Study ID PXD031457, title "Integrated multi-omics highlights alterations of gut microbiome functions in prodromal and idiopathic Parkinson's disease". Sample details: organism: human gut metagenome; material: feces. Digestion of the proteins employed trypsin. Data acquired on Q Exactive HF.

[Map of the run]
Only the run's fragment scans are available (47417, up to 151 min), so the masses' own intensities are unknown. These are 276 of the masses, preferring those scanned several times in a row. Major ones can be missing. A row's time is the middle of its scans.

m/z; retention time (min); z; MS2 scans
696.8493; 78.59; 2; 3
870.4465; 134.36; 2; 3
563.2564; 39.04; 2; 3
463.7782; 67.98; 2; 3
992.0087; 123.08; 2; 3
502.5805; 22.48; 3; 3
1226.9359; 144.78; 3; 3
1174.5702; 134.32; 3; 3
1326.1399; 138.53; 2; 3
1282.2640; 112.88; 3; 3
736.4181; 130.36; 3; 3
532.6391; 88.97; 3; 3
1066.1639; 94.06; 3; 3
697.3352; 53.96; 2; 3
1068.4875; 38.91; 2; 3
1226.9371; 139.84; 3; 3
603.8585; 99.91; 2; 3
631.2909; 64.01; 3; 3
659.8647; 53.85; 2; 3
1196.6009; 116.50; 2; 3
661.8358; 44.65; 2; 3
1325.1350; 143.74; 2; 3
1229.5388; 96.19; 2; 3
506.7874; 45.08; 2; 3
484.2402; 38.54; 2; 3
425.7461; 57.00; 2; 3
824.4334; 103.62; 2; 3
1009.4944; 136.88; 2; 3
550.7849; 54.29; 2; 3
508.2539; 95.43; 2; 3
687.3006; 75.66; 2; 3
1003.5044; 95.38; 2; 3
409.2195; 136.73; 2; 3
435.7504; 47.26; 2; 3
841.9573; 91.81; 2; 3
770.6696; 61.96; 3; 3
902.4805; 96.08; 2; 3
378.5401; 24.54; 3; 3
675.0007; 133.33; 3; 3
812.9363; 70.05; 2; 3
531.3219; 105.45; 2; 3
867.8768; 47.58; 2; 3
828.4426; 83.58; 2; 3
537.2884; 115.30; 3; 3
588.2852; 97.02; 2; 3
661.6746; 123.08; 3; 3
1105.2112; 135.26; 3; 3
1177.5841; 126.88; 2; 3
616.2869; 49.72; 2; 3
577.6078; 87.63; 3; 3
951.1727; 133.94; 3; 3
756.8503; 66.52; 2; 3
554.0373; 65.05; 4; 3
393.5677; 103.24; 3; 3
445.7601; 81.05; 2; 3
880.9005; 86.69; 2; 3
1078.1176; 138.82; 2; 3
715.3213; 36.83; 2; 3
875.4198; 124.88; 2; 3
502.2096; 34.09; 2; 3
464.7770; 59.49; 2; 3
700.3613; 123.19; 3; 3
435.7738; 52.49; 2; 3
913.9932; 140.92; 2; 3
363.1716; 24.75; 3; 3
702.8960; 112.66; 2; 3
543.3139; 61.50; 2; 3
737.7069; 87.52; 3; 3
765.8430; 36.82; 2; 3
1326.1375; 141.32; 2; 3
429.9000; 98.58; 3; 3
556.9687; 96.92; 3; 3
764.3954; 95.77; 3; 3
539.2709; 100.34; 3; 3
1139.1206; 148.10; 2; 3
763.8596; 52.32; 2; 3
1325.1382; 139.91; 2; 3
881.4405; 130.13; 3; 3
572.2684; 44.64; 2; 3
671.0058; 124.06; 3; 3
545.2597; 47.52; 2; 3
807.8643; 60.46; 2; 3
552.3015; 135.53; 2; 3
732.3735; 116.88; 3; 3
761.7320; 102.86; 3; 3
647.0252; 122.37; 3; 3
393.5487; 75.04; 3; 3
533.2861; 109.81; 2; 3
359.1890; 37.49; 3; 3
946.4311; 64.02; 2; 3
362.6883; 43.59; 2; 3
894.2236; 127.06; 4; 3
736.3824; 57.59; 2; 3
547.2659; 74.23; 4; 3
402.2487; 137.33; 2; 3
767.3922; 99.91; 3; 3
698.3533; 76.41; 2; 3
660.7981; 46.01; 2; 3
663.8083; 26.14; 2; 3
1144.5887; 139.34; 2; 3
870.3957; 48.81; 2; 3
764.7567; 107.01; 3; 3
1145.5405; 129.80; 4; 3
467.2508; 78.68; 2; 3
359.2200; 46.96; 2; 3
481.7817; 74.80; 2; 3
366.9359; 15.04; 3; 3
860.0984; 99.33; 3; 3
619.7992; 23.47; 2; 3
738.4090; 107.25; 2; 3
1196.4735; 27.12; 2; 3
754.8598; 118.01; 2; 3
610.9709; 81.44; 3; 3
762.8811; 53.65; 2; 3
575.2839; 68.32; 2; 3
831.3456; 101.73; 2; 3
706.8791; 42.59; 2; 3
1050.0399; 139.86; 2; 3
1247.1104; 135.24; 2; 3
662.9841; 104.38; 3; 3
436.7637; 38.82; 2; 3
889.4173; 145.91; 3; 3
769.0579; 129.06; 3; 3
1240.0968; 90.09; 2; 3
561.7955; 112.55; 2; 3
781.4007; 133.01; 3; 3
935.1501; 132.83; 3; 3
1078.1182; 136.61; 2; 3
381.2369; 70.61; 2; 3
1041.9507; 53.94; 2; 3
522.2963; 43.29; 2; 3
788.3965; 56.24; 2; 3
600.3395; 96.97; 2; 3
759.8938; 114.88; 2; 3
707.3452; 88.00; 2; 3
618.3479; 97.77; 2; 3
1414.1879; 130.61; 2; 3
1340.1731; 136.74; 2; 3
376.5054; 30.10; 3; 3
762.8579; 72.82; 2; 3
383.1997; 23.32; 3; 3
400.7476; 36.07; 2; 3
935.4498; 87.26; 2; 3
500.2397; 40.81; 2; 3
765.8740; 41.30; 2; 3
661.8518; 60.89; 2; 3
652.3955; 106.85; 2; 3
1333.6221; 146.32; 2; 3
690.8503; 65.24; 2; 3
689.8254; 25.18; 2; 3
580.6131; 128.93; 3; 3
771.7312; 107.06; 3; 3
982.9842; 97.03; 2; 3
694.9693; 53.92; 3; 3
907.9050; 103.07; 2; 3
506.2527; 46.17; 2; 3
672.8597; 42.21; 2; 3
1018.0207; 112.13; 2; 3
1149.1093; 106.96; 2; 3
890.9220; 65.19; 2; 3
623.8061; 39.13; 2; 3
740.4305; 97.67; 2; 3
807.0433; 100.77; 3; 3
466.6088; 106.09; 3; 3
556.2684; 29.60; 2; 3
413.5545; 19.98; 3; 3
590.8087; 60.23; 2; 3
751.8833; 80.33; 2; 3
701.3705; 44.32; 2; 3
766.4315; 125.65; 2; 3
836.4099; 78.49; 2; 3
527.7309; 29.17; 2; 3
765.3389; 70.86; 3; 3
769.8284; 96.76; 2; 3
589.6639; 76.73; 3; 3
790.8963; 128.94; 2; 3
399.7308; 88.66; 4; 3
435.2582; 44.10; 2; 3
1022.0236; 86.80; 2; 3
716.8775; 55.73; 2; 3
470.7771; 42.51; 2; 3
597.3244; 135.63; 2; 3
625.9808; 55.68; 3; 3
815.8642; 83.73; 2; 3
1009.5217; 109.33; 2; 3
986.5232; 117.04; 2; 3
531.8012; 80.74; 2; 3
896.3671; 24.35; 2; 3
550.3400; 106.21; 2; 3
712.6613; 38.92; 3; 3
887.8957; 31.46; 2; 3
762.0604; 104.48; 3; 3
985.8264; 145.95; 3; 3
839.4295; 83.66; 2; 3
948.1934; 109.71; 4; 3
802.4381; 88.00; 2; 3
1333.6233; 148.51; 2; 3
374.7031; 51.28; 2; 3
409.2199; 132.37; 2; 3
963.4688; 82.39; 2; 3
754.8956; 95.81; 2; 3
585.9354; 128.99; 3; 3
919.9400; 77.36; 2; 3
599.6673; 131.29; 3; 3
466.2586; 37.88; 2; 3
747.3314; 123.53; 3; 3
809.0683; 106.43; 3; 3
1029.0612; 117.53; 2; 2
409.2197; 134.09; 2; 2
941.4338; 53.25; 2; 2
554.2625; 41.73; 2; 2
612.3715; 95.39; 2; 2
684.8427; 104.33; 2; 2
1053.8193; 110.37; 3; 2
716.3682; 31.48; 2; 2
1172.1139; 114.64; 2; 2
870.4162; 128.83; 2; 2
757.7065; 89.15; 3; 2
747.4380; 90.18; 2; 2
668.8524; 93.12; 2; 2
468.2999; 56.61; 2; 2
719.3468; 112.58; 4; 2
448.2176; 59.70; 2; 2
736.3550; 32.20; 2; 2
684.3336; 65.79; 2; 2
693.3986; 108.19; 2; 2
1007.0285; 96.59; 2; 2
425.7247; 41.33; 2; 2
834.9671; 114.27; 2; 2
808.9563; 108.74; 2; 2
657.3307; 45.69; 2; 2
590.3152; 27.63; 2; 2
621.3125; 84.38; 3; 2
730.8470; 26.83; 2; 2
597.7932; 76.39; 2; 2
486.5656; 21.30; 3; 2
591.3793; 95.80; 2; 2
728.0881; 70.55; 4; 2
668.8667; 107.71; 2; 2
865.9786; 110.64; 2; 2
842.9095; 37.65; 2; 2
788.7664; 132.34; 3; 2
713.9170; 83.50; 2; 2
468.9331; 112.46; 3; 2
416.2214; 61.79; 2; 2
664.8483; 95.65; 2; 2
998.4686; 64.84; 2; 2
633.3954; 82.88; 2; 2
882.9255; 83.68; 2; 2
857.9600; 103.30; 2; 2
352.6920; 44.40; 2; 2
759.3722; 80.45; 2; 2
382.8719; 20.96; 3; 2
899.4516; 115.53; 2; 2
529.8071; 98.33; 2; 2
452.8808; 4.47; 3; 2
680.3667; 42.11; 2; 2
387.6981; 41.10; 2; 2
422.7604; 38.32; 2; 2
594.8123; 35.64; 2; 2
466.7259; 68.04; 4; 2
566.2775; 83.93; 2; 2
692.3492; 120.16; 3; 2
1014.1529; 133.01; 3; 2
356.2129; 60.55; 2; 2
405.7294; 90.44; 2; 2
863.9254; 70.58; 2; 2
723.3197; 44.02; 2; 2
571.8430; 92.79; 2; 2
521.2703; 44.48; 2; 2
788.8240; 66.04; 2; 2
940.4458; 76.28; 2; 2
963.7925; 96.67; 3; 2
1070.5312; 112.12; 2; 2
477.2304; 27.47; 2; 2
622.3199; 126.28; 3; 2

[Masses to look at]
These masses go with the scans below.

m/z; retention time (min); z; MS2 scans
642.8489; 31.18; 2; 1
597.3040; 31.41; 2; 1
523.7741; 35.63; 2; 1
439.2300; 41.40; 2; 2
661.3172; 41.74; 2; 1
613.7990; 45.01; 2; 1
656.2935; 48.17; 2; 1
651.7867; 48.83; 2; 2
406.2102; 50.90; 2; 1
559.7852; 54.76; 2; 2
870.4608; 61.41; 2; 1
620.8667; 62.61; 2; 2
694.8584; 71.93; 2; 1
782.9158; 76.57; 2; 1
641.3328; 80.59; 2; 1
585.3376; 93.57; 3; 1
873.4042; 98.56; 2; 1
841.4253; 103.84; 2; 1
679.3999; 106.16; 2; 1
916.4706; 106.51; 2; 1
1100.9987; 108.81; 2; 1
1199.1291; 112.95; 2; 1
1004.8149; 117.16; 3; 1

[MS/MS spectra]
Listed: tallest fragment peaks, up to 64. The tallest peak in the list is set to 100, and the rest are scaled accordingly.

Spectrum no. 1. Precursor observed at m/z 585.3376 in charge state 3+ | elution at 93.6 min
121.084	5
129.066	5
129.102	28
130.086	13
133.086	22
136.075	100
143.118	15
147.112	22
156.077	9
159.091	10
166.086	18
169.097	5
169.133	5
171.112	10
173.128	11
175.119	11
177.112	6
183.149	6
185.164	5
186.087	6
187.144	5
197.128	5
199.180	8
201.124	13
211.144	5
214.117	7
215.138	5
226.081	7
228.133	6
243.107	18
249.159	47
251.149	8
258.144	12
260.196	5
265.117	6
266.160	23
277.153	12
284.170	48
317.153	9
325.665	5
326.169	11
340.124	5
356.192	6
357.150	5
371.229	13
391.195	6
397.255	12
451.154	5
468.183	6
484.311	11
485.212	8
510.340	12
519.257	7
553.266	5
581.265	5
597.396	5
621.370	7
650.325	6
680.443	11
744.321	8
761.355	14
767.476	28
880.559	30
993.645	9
ID: LYGGQNQIISGILIHK
Confidence: very strong
Peak assignments:
147.11	y1+
284.17	y2+
397.26	y3+
510.34	y4+
680.44	y6+
767.48	y7+
880.56	y8+
993.65	y9+
277.15	b2+
391.20	b4+
519.26	b5+
761.36	b7+
129.10	y1-H2O+
130.09	y1-NH3+
266.16	y2-H2O+
744.32	b7-NH3+
249.16	a2+
143.12	GI-CO internal
171.11	GI internal
173.13	IS-CO internal
186.09	GQ internal
201.12	IS internal
243.11	QN internal
251.15	IH internal
258.14	ISG internal
356.19	NQI internal
357.15	GGQN internal
371.23	IISG internal
136.08	immonium Y

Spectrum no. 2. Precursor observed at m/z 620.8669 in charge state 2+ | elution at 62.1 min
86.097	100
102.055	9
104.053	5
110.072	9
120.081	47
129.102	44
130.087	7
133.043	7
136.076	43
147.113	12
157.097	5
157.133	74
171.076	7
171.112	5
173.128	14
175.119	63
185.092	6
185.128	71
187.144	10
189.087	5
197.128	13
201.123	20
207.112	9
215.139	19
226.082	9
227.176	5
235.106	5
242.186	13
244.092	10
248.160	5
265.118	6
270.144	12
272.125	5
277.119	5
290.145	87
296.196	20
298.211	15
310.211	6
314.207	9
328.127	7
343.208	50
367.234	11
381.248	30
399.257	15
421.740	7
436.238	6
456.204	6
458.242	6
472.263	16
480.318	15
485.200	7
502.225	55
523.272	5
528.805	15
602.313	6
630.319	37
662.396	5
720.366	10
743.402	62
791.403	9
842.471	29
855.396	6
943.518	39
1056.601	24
ID: AILTVLKPDDR
Confidence: very strong
Peak assignments:
175.12	y1+
290.15	y2+
502.23	y4+
630.32	y5+
743.40	y6+
842.47	y7+
421.74	y7++
943.52	y8+
472.26	y8++
1056.60	y9+
528.81	y9++
185.13	b2+
298.21	b3+
399.26	b4+
485.20	y4-NH3+
381.25	b4-H2O+
480.32	b5-H2O+
157.13	a2+
173.13	TV-CO internal
187.14	LT-CO internal
197.13	LT-H2O internal
201.12	TV internal
215.14	LT internal
227.18	IL internal
242.19	LK internal
296.20	LTV-H2O internal
314.21	LTV internal
456.20	KPDD internal
86.10	immonium L/I

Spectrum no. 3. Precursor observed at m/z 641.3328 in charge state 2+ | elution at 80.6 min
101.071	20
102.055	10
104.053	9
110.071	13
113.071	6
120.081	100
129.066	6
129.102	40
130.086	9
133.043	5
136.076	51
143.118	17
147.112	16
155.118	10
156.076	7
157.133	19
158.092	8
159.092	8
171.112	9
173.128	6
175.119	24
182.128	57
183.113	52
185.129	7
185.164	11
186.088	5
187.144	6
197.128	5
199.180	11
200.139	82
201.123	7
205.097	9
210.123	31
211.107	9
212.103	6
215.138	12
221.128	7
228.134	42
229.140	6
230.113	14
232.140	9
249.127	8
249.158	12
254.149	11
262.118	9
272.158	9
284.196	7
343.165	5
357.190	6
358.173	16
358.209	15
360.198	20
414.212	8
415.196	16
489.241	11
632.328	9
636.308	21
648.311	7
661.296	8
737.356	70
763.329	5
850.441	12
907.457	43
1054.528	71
ID: QVFGITFEQGR
Confidence: very strong
Peak assignments:
175.12	y1+
232.14	y2+
360.20	y3+
489.24	y4+
636.31	y5+
737.36	y6+
850.44	y7+
907.46	y8+
1054.53	y9+
228.13	b2+
158.09	y1-NH3+
210.12	b2-H2O+
211.11	b2-NH3+
357.19	b3-H2O+
358.17	b3-NH3+
414.21	b4-H2O+
415.20	b4-NH3+
101.07	a1+
200.14	a2+
632.33	parent-H2O++
143.12	GI-CO internal
171.11	GI internal
186.09	QG internal
187.14	IT-CO internal
197.13	IT-H2O internal
205.10	FG internal
215.14	IT internal
254.15	GIT-H2O internal
272.16	GIT internal
102.06	immonium E
120.08	immonium F

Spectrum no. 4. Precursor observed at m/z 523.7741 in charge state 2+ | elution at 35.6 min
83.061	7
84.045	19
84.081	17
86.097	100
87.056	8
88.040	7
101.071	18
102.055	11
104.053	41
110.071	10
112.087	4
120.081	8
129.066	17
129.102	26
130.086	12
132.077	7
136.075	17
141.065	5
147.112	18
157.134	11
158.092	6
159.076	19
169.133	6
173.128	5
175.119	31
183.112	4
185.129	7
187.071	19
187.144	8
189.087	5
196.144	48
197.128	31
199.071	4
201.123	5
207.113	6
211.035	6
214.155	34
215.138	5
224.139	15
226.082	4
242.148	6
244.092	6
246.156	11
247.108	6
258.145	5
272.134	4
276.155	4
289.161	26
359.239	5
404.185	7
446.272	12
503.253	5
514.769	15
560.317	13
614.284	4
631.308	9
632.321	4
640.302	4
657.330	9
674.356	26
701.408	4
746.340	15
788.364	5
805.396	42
ID: QIMNNSIAR
Confidence: very strong
Peak assignments:
175.12	y1+
246.16	y2+
359.24	y3+
446.27	y4+
560.32	y5+
674.36	y6+
805.40	y7+
242.15	b2+
158.09	y1-NH3+
657.33	y6-NH3+
788.36	y7-NH3+
224.14	b2-H2O+
101.07	a1+
214.16	a2+
514.77	parent-H2O++
157.13	IA-CO internal
173.13	SI-CO internal
183.11	SI-H2O internal
185.13	IA internal
201.12	SI internal
84.05	immonium Q-NH3
86.10	immonium L/I
87.06	immonium N
104.05	immonium M
112.09	immonium R-NH3

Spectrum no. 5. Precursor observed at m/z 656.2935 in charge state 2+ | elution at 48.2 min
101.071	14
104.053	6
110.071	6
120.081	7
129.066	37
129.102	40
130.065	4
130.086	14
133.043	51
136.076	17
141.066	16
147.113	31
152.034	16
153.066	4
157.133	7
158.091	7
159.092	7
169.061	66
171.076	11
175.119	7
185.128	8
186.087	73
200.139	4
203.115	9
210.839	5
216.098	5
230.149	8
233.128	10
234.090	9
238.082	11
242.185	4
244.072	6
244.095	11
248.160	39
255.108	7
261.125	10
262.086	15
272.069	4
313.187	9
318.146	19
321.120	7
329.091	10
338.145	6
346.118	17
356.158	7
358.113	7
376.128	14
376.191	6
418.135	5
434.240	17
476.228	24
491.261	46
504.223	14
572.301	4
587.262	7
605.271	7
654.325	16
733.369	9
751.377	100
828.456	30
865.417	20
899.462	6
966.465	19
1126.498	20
ID: GQC[+57.0215]TNPYGWTK
Confidence: very strong
Peak assignments:
147.11	y1+
248.16	y2+
434.24	y3+
491.26	y4+
654.33	y5+
751.38	y6+
376.19	y6++
865.42	y7+
966.47	y8+
1126.50	y9+
186.09	b2+
346.12	b3+
129.10	y1-H2O+
130.09	y1-NH3+
230.15	y2-H2O+
733.37	y6-H2O+
169.06	b2-NH3+
329.09	b3-NH3+
158.09	a2+
216.10	TN internal
233.13	PY-CO internal
234.09	C[+57.0215]T-CO internal
261.13	PY internal
262.09	C[+57.0215]T internal
318.15	PYG internal
376.13	C[+57.0215]TN internal
504.22	PYGW internal
605.27	PYGWT internal
101.07	immonium Q
133.04	immonium C(cam)
136.08	immonium Y
159.09	immonium W

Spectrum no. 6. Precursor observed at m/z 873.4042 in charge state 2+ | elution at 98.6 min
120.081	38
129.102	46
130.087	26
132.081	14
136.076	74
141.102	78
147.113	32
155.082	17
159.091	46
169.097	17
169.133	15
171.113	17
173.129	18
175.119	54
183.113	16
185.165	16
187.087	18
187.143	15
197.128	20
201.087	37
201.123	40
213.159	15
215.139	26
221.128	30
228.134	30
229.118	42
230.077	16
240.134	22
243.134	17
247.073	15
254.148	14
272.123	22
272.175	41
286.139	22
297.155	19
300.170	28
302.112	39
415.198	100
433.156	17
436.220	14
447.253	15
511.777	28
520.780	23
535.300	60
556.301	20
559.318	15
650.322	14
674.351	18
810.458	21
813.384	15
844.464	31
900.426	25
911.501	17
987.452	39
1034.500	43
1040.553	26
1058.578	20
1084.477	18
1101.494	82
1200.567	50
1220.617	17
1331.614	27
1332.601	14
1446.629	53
ID: IWDMVNSSYDNFVR
Confidence: very strong
Peak assignments:
175.12	y1+
535.30	y4+
650.32	y5+
813.38	y6+
900.43	y7+
987.45	y8+
1101.49	y9+
1200.57	y10+
1331.61	y11+
1446.63	y12+
300.17	b2+
415.20	b3+
1084.48	y9-NH3+
272.18	a2+
230.08	DN internal
247.07	DM internal
302.11	WD internal
433.16	WDM internal
120.08	immonium F
136.08	immonium Y
159.09	immonium W

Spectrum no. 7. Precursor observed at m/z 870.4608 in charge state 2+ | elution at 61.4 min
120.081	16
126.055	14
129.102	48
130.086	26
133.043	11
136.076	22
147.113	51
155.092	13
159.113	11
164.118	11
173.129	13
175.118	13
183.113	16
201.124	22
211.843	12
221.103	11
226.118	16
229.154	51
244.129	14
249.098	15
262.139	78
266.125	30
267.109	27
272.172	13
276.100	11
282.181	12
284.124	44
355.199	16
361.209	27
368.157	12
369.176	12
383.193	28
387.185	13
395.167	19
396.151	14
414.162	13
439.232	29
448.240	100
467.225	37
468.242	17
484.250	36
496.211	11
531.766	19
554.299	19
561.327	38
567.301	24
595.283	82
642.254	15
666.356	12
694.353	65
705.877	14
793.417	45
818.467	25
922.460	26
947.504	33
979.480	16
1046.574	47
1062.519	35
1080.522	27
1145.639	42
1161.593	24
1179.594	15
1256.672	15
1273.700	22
ID: VTEHQVVEGTVISVDK
Confidence: very strong
Peak assignments:
147.11	y1+
262.14	y2+
361.21	y3+
448.24	y4+
561.33	y5+
818.47	y8+
947.50	y9+
1046.57	y10+
1145.64	y11+
1273.70	y12+
705.88	y13++
201.12	b2+
467.23	b4+
595.28	b5+
694.35	b6+
793.42	b7+
922.46	b8+
979.48	b9+
1080.52	b10+
1179.59	b11+
129.10	y1-H2O+
130.09	y1-NH3+
244.13	y2-H2O+
1256.67	y12-NH3+
183.11	b2-H2O+
1062.52	b10-H2O+
531.77	b10-H2O++
1161.59	b11-H2O+
173.13	a2+
439.23	a4+
666.36	a6+
249.10	EH-H2O internal
266.13	HQ internal
267.11	EH internal
368.16	TEH internal
387.19	VEGT internal
395.17	EHQ internal
496.21	TEHQ internal

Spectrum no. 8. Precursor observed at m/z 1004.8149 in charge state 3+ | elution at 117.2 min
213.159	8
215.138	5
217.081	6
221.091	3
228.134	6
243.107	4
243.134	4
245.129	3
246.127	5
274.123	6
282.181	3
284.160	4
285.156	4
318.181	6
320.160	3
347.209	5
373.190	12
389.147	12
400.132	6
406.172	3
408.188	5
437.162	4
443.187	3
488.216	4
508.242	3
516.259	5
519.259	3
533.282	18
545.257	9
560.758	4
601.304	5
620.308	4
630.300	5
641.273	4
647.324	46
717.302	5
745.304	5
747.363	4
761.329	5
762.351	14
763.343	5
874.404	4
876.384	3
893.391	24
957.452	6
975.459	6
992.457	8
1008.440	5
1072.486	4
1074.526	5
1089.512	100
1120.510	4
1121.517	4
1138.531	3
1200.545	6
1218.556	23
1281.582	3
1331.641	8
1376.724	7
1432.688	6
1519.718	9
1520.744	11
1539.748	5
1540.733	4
ID: IVC[+57.0215]LDC[+57.0215]LTYAGNLSTLEPVMDNPNFR
Confidence: very strong
Peak assignments:
533.28	y4+
647.32	y5+
762.35	y6+
893.39	y7+
992.46	y8+
1089.51	y9+
545.26	y9++
1218.56	y10+
1331.64	y11+
1432.69	y12+
1519.72	y13+
213.16	b2+
373.19	b3+
601.30	b5+
761.33	b6+
975.46	b8+
1138.53	b9+
516.26	y4-NH3+
630.30	y5-NH3+
488.22	y8-NH3++
1072.49	y9-NH3+
1200.55	y10-H2O+
957.45	b8-H2O+
1120.51	b9-H2O+
215.14	LT internal
228.13	NL internal
243.11	AGN internal
243.13	LE internal
246.13	C[+57.0215]L-CO internal
274.12	C[+57.0215]L internal
285.16	GNL internal
389.15	C[+57.0215]LD internal
406.17	YAGN internal
1121.52	b9-H2O+ isotope

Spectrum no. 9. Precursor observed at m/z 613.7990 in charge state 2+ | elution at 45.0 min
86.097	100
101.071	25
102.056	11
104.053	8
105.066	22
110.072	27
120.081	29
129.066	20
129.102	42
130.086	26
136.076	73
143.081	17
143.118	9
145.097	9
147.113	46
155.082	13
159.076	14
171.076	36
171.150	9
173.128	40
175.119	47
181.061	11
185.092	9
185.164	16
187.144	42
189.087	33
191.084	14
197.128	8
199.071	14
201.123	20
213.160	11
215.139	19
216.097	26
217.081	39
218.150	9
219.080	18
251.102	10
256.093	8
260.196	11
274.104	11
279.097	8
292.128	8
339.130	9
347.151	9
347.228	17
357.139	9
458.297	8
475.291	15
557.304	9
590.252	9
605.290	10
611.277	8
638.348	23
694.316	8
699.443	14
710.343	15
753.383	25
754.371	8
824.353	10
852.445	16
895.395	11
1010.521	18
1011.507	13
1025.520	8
ID: TDGTVDYQSLK
Confidence: very strong
Peak assignments:
147.11	y1+
260.20	y2+
347.23	y3+
475.29	y4+
638.35	y5+
753.38	y6+
852.45	y7+
1010.52	y9+
217.08	b2+
274.10	b3+
129.10	y1-H2O+
130.09	y1-NH3+
199.07	b2-H2O+
256.09	b3-H2O+
357.14	b4-H2O+
189.09	a2+
605.29	parent-NH3++
86.10	immonium L/I
101.07	immonium Q
136.08	immonium Y

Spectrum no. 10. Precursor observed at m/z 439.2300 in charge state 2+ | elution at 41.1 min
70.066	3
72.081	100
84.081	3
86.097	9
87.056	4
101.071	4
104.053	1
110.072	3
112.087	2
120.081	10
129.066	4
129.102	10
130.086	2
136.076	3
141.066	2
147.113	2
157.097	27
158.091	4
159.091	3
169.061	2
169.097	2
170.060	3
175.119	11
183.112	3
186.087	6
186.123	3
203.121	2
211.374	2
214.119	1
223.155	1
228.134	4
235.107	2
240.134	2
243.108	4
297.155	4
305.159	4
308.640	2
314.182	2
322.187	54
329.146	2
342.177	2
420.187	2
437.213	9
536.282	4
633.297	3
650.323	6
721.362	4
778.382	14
ID: VGANVDFR
Confidence: very strong
Peak assignments:
175.12	y1+
322.19	y2+
437.21	y3+
536.28	y4+
650.32	y5+
721.36	y6+
778.38	y7+
157.10	b2+
228.13	b3+
342.18	b4+
158.09	y1-NH3+
305.16	y2-NH3+
420.19	y3-NH3+
633.30	y5-NH3+
129.10	a2+
314.18	a4+
101.07	GA-CO internal
129.07	GA internal
186.09	AN internal
186.12	NV-CO internal
214.12	NV internal
243.11	GAN internal
329.15	NVD internal
72.08	immonium V
87.06	immonium N
112.09	immonium R-NH3
120.08	immonium F

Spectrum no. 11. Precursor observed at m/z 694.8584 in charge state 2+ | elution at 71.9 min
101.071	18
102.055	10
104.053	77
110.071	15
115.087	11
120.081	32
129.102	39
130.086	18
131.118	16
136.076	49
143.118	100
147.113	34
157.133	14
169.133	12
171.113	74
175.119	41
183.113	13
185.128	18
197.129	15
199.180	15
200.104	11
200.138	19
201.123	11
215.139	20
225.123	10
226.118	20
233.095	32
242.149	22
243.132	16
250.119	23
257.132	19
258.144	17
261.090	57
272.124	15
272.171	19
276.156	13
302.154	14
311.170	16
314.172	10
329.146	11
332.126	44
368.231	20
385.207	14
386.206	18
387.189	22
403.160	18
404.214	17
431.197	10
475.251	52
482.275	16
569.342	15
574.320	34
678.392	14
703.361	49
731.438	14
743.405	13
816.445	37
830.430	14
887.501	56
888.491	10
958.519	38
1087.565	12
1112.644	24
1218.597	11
ID: AVMEAAIEVAQEK
Confidence: very strong
Peak assignments:
147.11	y1+
276.16	y2+
404.21	y3+
475.25	y4+
574.32	y5+
703.36	y6+
816.45	y7+
958.52	y9+
1087.57	y10+
1218.60	y11+
171.11	b2+
302.15	b3+
431.20	b4+
129.10	y1-H2O+
130.09	y1-NH3+
258.14	y2-H2O+
386.21	y3-H2O+
387.19	y3-NH3+
143.12	a2+
157.13	AI-CO internal
185.13	AI internal
200.10	AQ internal
215.14	IE-CO internal
225.12	IE-H2O internal
233.10	ME-CO internal
243.13	IE internal
261.09	ME internal
272.12	EAA internal
314.17	AIE internal
329.15	AQE internal
332.13	MEA internal
385.21	EAAI internal
101.07	immonium Q
102.06	immonium E
104.05	immonium M

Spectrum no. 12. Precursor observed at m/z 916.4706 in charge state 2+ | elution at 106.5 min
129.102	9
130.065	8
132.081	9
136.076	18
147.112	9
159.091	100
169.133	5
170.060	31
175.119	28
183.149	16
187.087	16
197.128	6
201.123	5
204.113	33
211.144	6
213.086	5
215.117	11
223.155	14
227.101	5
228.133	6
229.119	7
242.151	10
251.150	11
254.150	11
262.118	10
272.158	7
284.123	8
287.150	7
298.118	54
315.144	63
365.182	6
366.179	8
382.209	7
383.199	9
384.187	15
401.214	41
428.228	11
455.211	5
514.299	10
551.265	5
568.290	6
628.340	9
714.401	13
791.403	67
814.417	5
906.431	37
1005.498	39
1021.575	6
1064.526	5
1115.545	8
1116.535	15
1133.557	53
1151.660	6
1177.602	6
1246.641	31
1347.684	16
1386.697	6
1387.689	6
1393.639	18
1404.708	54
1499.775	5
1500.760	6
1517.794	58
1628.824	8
ID: WQLGTIQVDYNLPER
Confidence: very strong
Peak assignments:
175.12	y1+
401.21	y3+
514.30	y4+
628.34	y5+
791.40	y6+
906.43	y7+
1005.50	y8+
1133.56	y9+
1246.64	y10+
1347.68	y11+
1404.71	y12+
1517.79	y13+
315.14	b2+
428.23	b3+
383.20	y3-H2O+
384.19	y3-NH3+
1115.55	y9-H2O+
1116.54	y9-NH3+
1386.70	y12-H2O+
1387.69	y12-NH3+
1499.78	y13-H2O+
1500.76	y13-NH3+
1628.82	y14-NH3+
814.42	y14-H2O++
298.12	b2-NH3+
568.29	b5-H2O+
287.15	a2+
183.15	LP-CO internal
211.14	LP internal
227.10	PE internal
228.13	QV internal
242.15	QL internal
254.15	LGT-H2O internal
272.16	LGT internal
136.08	immonium Y
159.09	immonium W

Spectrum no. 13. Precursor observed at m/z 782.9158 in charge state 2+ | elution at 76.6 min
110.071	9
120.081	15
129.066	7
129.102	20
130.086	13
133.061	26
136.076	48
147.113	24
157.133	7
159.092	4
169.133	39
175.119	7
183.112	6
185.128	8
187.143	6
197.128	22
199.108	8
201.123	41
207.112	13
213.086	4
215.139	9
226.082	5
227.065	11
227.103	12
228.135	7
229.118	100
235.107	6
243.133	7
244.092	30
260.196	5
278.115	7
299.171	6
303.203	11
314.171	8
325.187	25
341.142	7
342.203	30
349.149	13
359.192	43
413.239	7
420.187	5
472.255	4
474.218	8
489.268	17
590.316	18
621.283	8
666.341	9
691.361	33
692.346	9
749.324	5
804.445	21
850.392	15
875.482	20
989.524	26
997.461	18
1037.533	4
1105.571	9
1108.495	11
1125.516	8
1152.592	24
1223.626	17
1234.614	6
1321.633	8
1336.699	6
ID: VELAYNALTTGEGVK
Confidence: very strong
Peak assignments:
147.11	y1+
303.20	y3+
489.27	y5+
590.32	y6+
691.36	y7+
804.45	y8+
875.48	y9+
989.52	y10+
1152.59	y11+
1223.63	y12+
1336.70	y13+
229.12	b2+
342.20	b3+
413.24	b4+
129.10	y1-H2O+
130.09	y1-NH3+
201.12	a2+
157.13	LA-CO internal
185.13	LA internal
187.14	LT-CO internal
197.13	LT-H2O internal
207.11	AY-CO internal
215.14	LT internal
226.08	GEG-H2O internal
235.11	AY internal
243.13	EL internal
244.09	GEG internal
278.12	YN internal
299.17	NAL internal
314.17	ELA internal
349.15	AYN internal
420.19	AYNA internal
136.08	immonium Y

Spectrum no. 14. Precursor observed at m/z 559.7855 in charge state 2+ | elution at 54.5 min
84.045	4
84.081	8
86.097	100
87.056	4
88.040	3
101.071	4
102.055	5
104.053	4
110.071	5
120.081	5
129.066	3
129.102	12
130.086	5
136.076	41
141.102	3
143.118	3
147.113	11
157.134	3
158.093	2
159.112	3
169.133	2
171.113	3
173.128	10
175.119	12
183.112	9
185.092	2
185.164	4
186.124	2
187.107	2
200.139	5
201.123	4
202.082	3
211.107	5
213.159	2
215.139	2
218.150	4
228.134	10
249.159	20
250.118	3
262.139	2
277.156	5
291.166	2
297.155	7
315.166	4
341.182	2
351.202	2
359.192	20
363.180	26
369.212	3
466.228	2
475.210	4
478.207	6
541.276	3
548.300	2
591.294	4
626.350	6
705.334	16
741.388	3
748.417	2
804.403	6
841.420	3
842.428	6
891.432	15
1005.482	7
ID: INSVNIDGMR
Confidence: very strong
Peak assignments:
175.12	y1+
363.18	y3+
478.21	y4+
591.29	y5+
705.33	y6+
804.40	y7+
891.43	y8+
1005.48	y9+
228.13	b2+
315.17	b3+
158.09	y1-NH3+
211.11	b2-NH3+
297.16	b3-H2O+
200.14	a2+
159.11	SV-CO internal
187.11	SV internal
202.08	NS internal
86.10	immonium L/I
87.06	immonium N
88.04	immonium D
104.05	immonium M

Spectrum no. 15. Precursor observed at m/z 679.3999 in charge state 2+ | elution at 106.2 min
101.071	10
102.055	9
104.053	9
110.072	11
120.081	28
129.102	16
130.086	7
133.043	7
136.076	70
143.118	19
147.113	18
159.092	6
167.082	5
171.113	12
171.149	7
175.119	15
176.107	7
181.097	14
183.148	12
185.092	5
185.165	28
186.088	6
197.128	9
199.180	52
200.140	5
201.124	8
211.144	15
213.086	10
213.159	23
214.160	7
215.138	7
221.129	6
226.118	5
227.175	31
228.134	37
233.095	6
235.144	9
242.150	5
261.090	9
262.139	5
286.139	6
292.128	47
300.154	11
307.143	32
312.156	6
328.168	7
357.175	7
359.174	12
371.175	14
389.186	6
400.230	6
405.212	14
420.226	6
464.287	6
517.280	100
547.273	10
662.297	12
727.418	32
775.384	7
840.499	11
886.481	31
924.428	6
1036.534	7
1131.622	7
ID: LIYQLPIPLC[+57.0215]K
Confidence: very strong
Peak assignments:
147.11	y1+
307.14	y2+
420.23	y3+
517.28	y4+
727.42	y6+
840.50	y7+
1131.62	y9+
227.18	b2+
129.10	y1-H2O+
130.09	y1-NH3+
199.18	a2+
371.18	PLC[+57.0215] internal
405.21	IYQ internal
101.07	immonium Q
133.04	immonium C(cam)
136.08	immonium Y

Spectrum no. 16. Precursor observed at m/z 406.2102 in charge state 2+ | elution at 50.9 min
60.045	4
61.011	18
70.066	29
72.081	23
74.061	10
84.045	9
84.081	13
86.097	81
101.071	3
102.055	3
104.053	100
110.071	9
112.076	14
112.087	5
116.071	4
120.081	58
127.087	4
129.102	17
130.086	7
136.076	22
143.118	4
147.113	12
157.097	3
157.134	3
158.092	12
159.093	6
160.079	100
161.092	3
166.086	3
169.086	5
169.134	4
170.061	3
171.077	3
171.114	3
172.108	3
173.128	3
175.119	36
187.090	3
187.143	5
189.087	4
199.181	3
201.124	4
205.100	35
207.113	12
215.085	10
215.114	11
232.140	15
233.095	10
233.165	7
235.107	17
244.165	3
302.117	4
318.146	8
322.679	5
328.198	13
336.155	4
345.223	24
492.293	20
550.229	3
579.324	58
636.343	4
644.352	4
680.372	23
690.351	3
ID: MTSFLGR
Confidence: very strong
Peak assignments:
175.12	y1+
232.14	y2+
345.22	y3+
492.29	y4+
579.32	y5+
680.37	y6+
233.10	b2+
158.09	y1-NH3+
215.11	y2-NH3+
328.20	y3-NH3+
215.09	b2-H2O+
302.12	b3-H2O+
205.10	a2+
143.12	LG-CO internal
161.09	TS-CO internal
171.08	TS-H2O internal
171.11	LG internal
189.09	TS internal
207.11	SF-CO internal
235.11	SF internal
318.15	TSF-H2O internal
336.16	TSF internal
60.05	immonium S
74.06	immonium T
86.10	immonium L/I
104.05	immonium M
112.09	immonium R-NH3
120.08	immonium F

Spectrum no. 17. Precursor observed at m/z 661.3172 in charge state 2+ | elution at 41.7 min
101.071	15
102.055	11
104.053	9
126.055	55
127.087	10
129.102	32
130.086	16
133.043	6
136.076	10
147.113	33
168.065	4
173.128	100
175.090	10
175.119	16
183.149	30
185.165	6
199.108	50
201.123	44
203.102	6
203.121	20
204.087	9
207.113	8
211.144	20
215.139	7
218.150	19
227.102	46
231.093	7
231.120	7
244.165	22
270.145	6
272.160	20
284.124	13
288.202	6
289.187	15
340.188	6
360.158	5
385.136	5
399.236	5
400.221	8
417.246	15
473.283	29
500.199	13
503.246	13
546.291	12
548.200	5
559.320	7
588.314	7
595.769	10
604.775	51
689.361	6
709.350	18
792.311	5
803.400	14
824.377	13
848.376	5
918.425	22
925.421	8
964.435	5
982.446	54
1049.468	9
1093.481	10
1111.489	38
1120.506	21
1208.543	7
ID: LPEGTDYEQAAK
Confidence: very strong
Peak assignments:
147.11	y1+
218.15	y2+
289.19	y3+
417.25	y4+
546.29	y5+
709.35	y6+
824.38	y7+
925.42	y8+
982.45	y9+
1111.49	y10+
1208.54	y11+
604.78	y11++
211.14	b2+
340.19	b3+
129.10	y1-H2O+
130.09	y1-NH3+
201.12	y2-NH3+
272.16	y3-NH3+
399.24	y4-H2O+
400.22	y4-NH3+
964.44	y9-H2O+
1093.48	y10-H2O+
595.77	y11-H2O++
183.15	a2+
199.11	PE-CO internal
227.10	PE internal
284.12	PEG internal
500.20	PEGTD internal
101.07	immonium Q
102.06	immonium E
136.08	immonium Y

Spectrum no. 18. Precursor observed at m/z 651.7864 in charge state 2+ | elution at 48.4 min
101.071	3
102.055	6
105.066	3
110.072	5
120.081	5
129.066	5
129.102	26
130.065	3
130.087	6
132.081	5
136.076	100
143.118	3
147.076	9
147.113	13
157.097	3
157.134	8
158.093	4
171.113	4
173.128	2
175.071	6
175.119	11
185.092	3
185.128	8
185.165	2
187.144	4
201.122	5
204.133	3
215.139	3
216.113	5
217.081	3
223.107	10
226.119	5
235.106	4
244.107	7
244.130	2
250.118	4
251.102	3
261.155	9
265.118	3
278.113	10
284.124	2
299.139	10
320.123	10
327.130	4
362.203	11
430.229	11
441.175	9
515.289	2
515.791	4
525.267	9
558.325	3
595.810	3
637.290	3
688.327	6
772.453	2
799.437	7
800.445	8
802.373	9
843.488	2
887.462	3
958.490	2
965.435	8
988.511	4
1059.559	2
ID: SSYYNYYTNK
Confidence: very strong
Peak assignments:
147.11	y1+
261.16	y2+
362.20	y3+
525.27	y4+
688.33	y5+
802.37	y6+
965.44	y7+
175.07	b2+
129.10	y1-H2O+
130.09	y1-NH3+
244.13	y2-NH3+
320.12	b3-H2O+
147.08	a2+
223.11	SY-CO internal
250.12	YN-CO internal
251.10	SY internal
265.12	YT internal
278.11	YN internal
441.18	YYN internal
136.08	immonium Y
Further peaks fit a co-eluting peptide: GWTDATLKPGEK, 2+, precursor 651.84. Ions: b2+ 244.11, y4+ 430.23, y5+ 558.33, y7+ 772.45, y8+ 843.49

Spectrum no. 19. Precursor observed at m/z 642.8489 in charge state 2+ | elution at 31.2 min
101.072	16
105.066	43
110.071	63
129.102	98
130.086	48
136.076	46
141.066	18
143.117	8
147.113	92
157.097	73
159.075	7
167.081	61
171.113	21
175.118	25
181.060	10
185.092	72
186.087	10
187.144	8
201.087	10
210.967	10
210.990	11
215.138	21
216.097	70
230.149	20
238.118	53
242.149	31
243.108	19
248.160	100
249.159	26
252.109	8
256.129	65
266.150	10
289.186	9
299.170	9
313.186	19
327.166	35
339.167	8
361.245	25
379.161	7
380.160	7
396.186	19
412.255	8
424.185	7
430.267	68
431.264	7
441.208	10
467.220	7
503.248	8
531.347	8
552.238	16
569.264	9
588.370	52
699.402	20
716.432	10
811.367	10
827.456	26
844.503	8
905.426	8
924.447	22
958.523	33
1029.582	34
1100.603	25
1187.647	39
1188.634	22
ID: PSAANQQGGIITK
Confidence: very strong
Peak assignments:
147.11	y1+
248.16	y2+
361.25	y3+
531.35	y5+
588.37	y6+
716.43	y7+
958.52	y9+
1100.60	y11+
1187.65	y12+
185.09	b2+
256.13	b3+
327.17	b4+
441.21	b5+
569.26	b6+
811.37	b9+
924.45	b10+
129.10	y1-H2O+
130.09	y1-NH3+
230.15	y2-H2O+
699.40	y7-NH3+
827.46	y8-NH3+
167.08	b2-H2O+
238.12	b3-H2O+
424.19	b5-NH3+
552.24	b6-NH3+
157.10	a2+
299.17	a4+
141.07	SA-H2O internal
143.12	GI-CO internal
159.08	SA internal
171.11	GI internal
186.09	AN internal
187.14	IT-CO internal
215.14	IT internal
243.11	NQ internal
101.07	immonium Q

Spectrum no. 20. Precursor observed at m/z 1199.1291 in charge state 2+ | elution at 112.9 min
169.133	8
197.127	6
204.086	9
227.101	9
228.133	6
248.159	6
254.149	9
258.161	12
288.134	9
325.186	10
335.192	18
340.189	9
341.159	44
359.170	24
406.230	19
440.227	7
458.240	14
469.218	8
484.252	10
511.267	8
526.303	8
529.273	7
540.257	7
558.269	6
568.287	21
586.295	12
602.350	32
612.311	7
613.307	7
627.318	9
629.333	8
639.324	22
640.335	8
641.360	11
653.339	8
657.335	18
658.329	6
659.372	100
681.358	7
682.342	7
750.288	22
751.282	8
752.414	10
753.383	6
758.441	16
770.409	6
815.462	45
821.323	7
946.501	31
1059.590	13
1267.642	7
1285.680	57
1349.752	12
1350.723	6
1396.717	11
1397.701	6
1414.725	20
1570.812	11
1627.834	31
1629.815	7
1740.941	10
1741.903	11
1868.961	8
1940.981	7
ID: ATWVAGALGGVEPEIMGVGPVASTK
Confidence: very strong
Peak assignments:
248.16	y2+
335.19	y3+
406.23	y4+
602.35	y6+
659.37	y7+
758.44	y8+
815.46	y9+
946.50	y10+
1059.59	y11+
1285.68	y13+
1414.73	y14+
1570.81	y16+
1627.83	y17+
1868.96	y20+
359.17	b3+
458.24	b4+
529.27	b5+
586.30	b6+
657.34	b7+
770.41	b8+
641.36	y7-H2O+
1396.72	y14-H2O+
1397.70	y14-NH3+
341.16	b3-H2O+
440.23	b4-H2O+
511.27	b5-H2O+
568.29	b6-H2O+
639.32	b7-H2O+
752.41	b8-H2O+
169.13	PV-CO internal
197.13	PV internal
227.10	EP internal
228.13	VAG internal
254.15	VGP internal
288.13	TW internal
325.19	GPVA internal
340.19	PEI internal
627.32	PEIMGV internal

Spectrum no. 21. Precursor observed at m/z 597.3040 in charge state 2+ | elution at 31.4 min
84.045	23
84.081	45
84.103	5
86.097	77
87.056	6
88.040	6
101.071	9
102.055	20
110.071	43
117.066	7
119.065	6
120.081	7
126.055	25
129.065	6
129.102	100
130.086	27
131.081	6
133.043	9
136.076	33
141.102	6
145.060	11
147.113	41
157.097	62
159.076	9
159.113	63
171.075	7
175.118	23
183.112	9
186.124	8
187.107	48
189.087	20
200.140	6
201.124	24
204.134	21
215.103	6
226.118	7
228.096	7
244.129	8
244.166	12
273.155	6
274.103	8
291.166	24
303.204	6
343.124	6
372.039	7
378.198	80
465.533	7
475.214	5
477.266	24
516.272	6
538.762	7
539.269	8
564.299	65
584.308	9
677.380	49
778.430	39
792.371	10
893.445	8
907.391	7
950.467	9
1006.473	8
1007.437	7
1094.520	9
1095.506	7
ID: VGSGN[+0.9840]TISVSSGK
Confidence: very strong
Peak assignments:
147.11	y1+
204.13	y2+
291.17	y3+
378.20	y4+
477.27	y5+
564.30	y6+
677.38	y7+
778.43	y8+
950.47	y10+
1094.52	y12+
157.10	b2+
244.13	b3+
130.09	y1-NH3+
186.12	y2-H2O+
187.11	y2-NH3+
273.16	y3-H2O+
538.76	y12-H2O++
226.12	b3-H2O+
129.10	a2+
117.07	GS-CO internal
145.06	GS internal
183.11	IS-H2O internal
201.12	IS internal
274.10	GN[+0.9840]T internal
84.08	immonium K-NH3
86.10	immonium L/I

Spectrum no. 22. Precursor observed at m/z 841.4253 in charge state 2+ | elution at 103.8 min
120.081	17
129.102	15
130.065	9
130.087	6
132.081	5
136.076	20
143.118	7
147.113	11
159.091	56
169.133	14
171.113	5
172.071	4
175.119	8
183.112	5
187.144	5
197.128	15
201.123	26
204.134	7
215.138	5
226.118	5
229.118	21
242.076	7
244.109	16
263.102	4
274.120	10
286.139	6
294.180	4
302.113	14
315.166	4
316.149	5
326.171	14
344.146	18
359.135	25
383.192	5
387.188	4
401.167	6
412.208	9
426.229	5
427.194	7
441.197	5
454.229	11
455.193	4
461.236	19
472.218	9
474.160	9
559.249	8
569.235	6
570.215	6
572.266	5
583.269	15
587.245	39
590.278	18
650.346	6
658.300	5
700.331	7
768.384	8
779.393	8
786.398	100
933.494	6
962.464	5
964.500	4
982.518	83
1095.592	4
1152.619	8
ID: DLDWGIPVPVEGAEGK
Confidence: very strong
Peak assignments:
147.11	y1+
204.13	y2+
461.24	y5+
590.28	y6+
786.40	y8+
982.52	y10+
1152.62	y12+
229.12	b2+
344.15	b3+
587.25	b5+
700.33	b6+
129.10	y1-H2O+
130.09	y1-NH3+
315.17	y3-H2O+
387.19	y4-NH3+
572.27	y6-H2O+
768.38	y8-H2O+
964.50	y10-H2O+
569.24	b5-H2O+
201.12	a2+
316.15	a3+
559.25	a5+
143.12	GI-CO internal
169.13	PV-CO internal
171.11	GI internal
197.13	PV internal
244.11	WG internal
274.12	DW-CO internal
286.14	VEG internal
294.18	PVP internal
302.11	DW internal
326.17	PVE internal
359.14	DWG internal
383.19	PVEG internal
454.23	PVEGA internal
472.22	LDWG internal
583.27	PVEGAE internal
159.09	immonium W

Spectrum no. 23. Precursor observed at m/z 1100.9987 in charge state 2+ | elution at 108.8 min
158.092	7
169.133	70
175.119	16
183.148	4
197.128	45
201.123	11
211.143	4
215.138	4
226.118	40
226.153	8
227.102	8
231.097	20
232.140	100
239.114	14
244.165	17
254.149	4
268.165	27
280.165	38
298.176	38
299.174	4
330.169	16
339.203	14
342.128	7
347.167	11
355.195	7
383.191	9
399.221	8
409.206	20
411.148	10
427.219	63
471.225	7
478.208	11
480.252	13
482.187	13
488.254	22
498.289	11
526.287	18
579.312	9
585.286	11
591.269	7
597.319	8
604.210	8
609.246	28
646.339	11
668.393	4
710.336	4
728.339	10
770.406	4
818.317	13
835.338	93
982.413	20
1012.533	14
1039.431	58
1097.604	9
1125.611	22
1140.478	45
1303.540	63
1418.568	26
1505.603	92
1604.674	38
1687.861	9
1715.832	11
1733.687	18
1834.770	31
ID: GLPVTEVSDYTGFPEMMDGR
Confidence: very strong
Peak assignments:
175.12	y1+
232.14	y2+
347.17	y3+
478.21	y4+
609.25	y5+
835.34	y7+
982.41	y8+
1039.43	y9+
1140.48	y10+
1303.54	y11+
1418.57	y12+
1505.60	y13+
1604.67	y14+
1834.77	y16+
268.17	b3+
597.32	b6+
158.09	y1-NH3+
818.32	y7-NH3+
579.31	b6-H2O+
169.13	PV-CO internal
183.15	LP-CO internal
197.13	PV internal
201.12	VT internal
211.14	LP internal
227.10	PE internal
231.10	TE internal
280.17	PVT-H2O internal
298.18	PVT internal
427.22	PVTE internal
526.29	PVTEV internal
604.21	PEMMD internal

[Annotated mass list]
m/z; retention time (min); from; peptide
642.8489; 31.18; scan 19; PSAANQQGGIITK
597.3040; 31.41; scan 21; VGSGN[+0.9840]TISVSSGK
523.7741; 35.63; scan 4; QIMNNSIAR
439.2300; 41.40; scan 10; VGANVDFR
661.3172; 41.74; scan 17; LPEGTDYEQAAK
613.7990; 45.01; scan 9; TDGTVDYQSLK
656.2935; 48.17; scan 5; GQC[+57.0215]TNPYGWTK
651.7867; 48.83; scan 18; SSYYNYYTNK
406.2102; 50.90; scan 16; MTSFLGR
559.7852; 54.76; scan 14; INSVNIDGMR
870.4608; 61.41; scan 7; VTEHQVVEGTVISVDK
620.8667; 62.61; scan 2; AILTVLKPDDR
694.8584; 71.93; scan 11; AVMEAAIEVAQEK
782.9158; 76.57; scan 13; VELAYNALTTGEGVK
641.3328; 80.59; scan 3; QVFGITFEQGR
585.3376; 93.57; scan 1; LYGGQNQIISGILIHK
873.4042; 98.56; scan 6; IWDMVNSSYDNFVR
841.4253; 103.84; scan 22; DLDWGIPVPVEGAEGK
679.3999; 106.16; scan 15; LIYQLPIPLC[+57.0215]K
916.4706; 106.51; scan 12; WQLGTIQVDYNLPER
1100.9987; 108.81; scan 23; GLPVTEVSDYTGFPEMMDGR
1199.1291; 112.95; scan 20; ATWVAGALGGVEPEIMGVGPVASTK
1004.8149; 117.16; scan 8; IVC[+57.0215]LDC[+57.0215]LTYAGNLSTLEPVMDNPNFR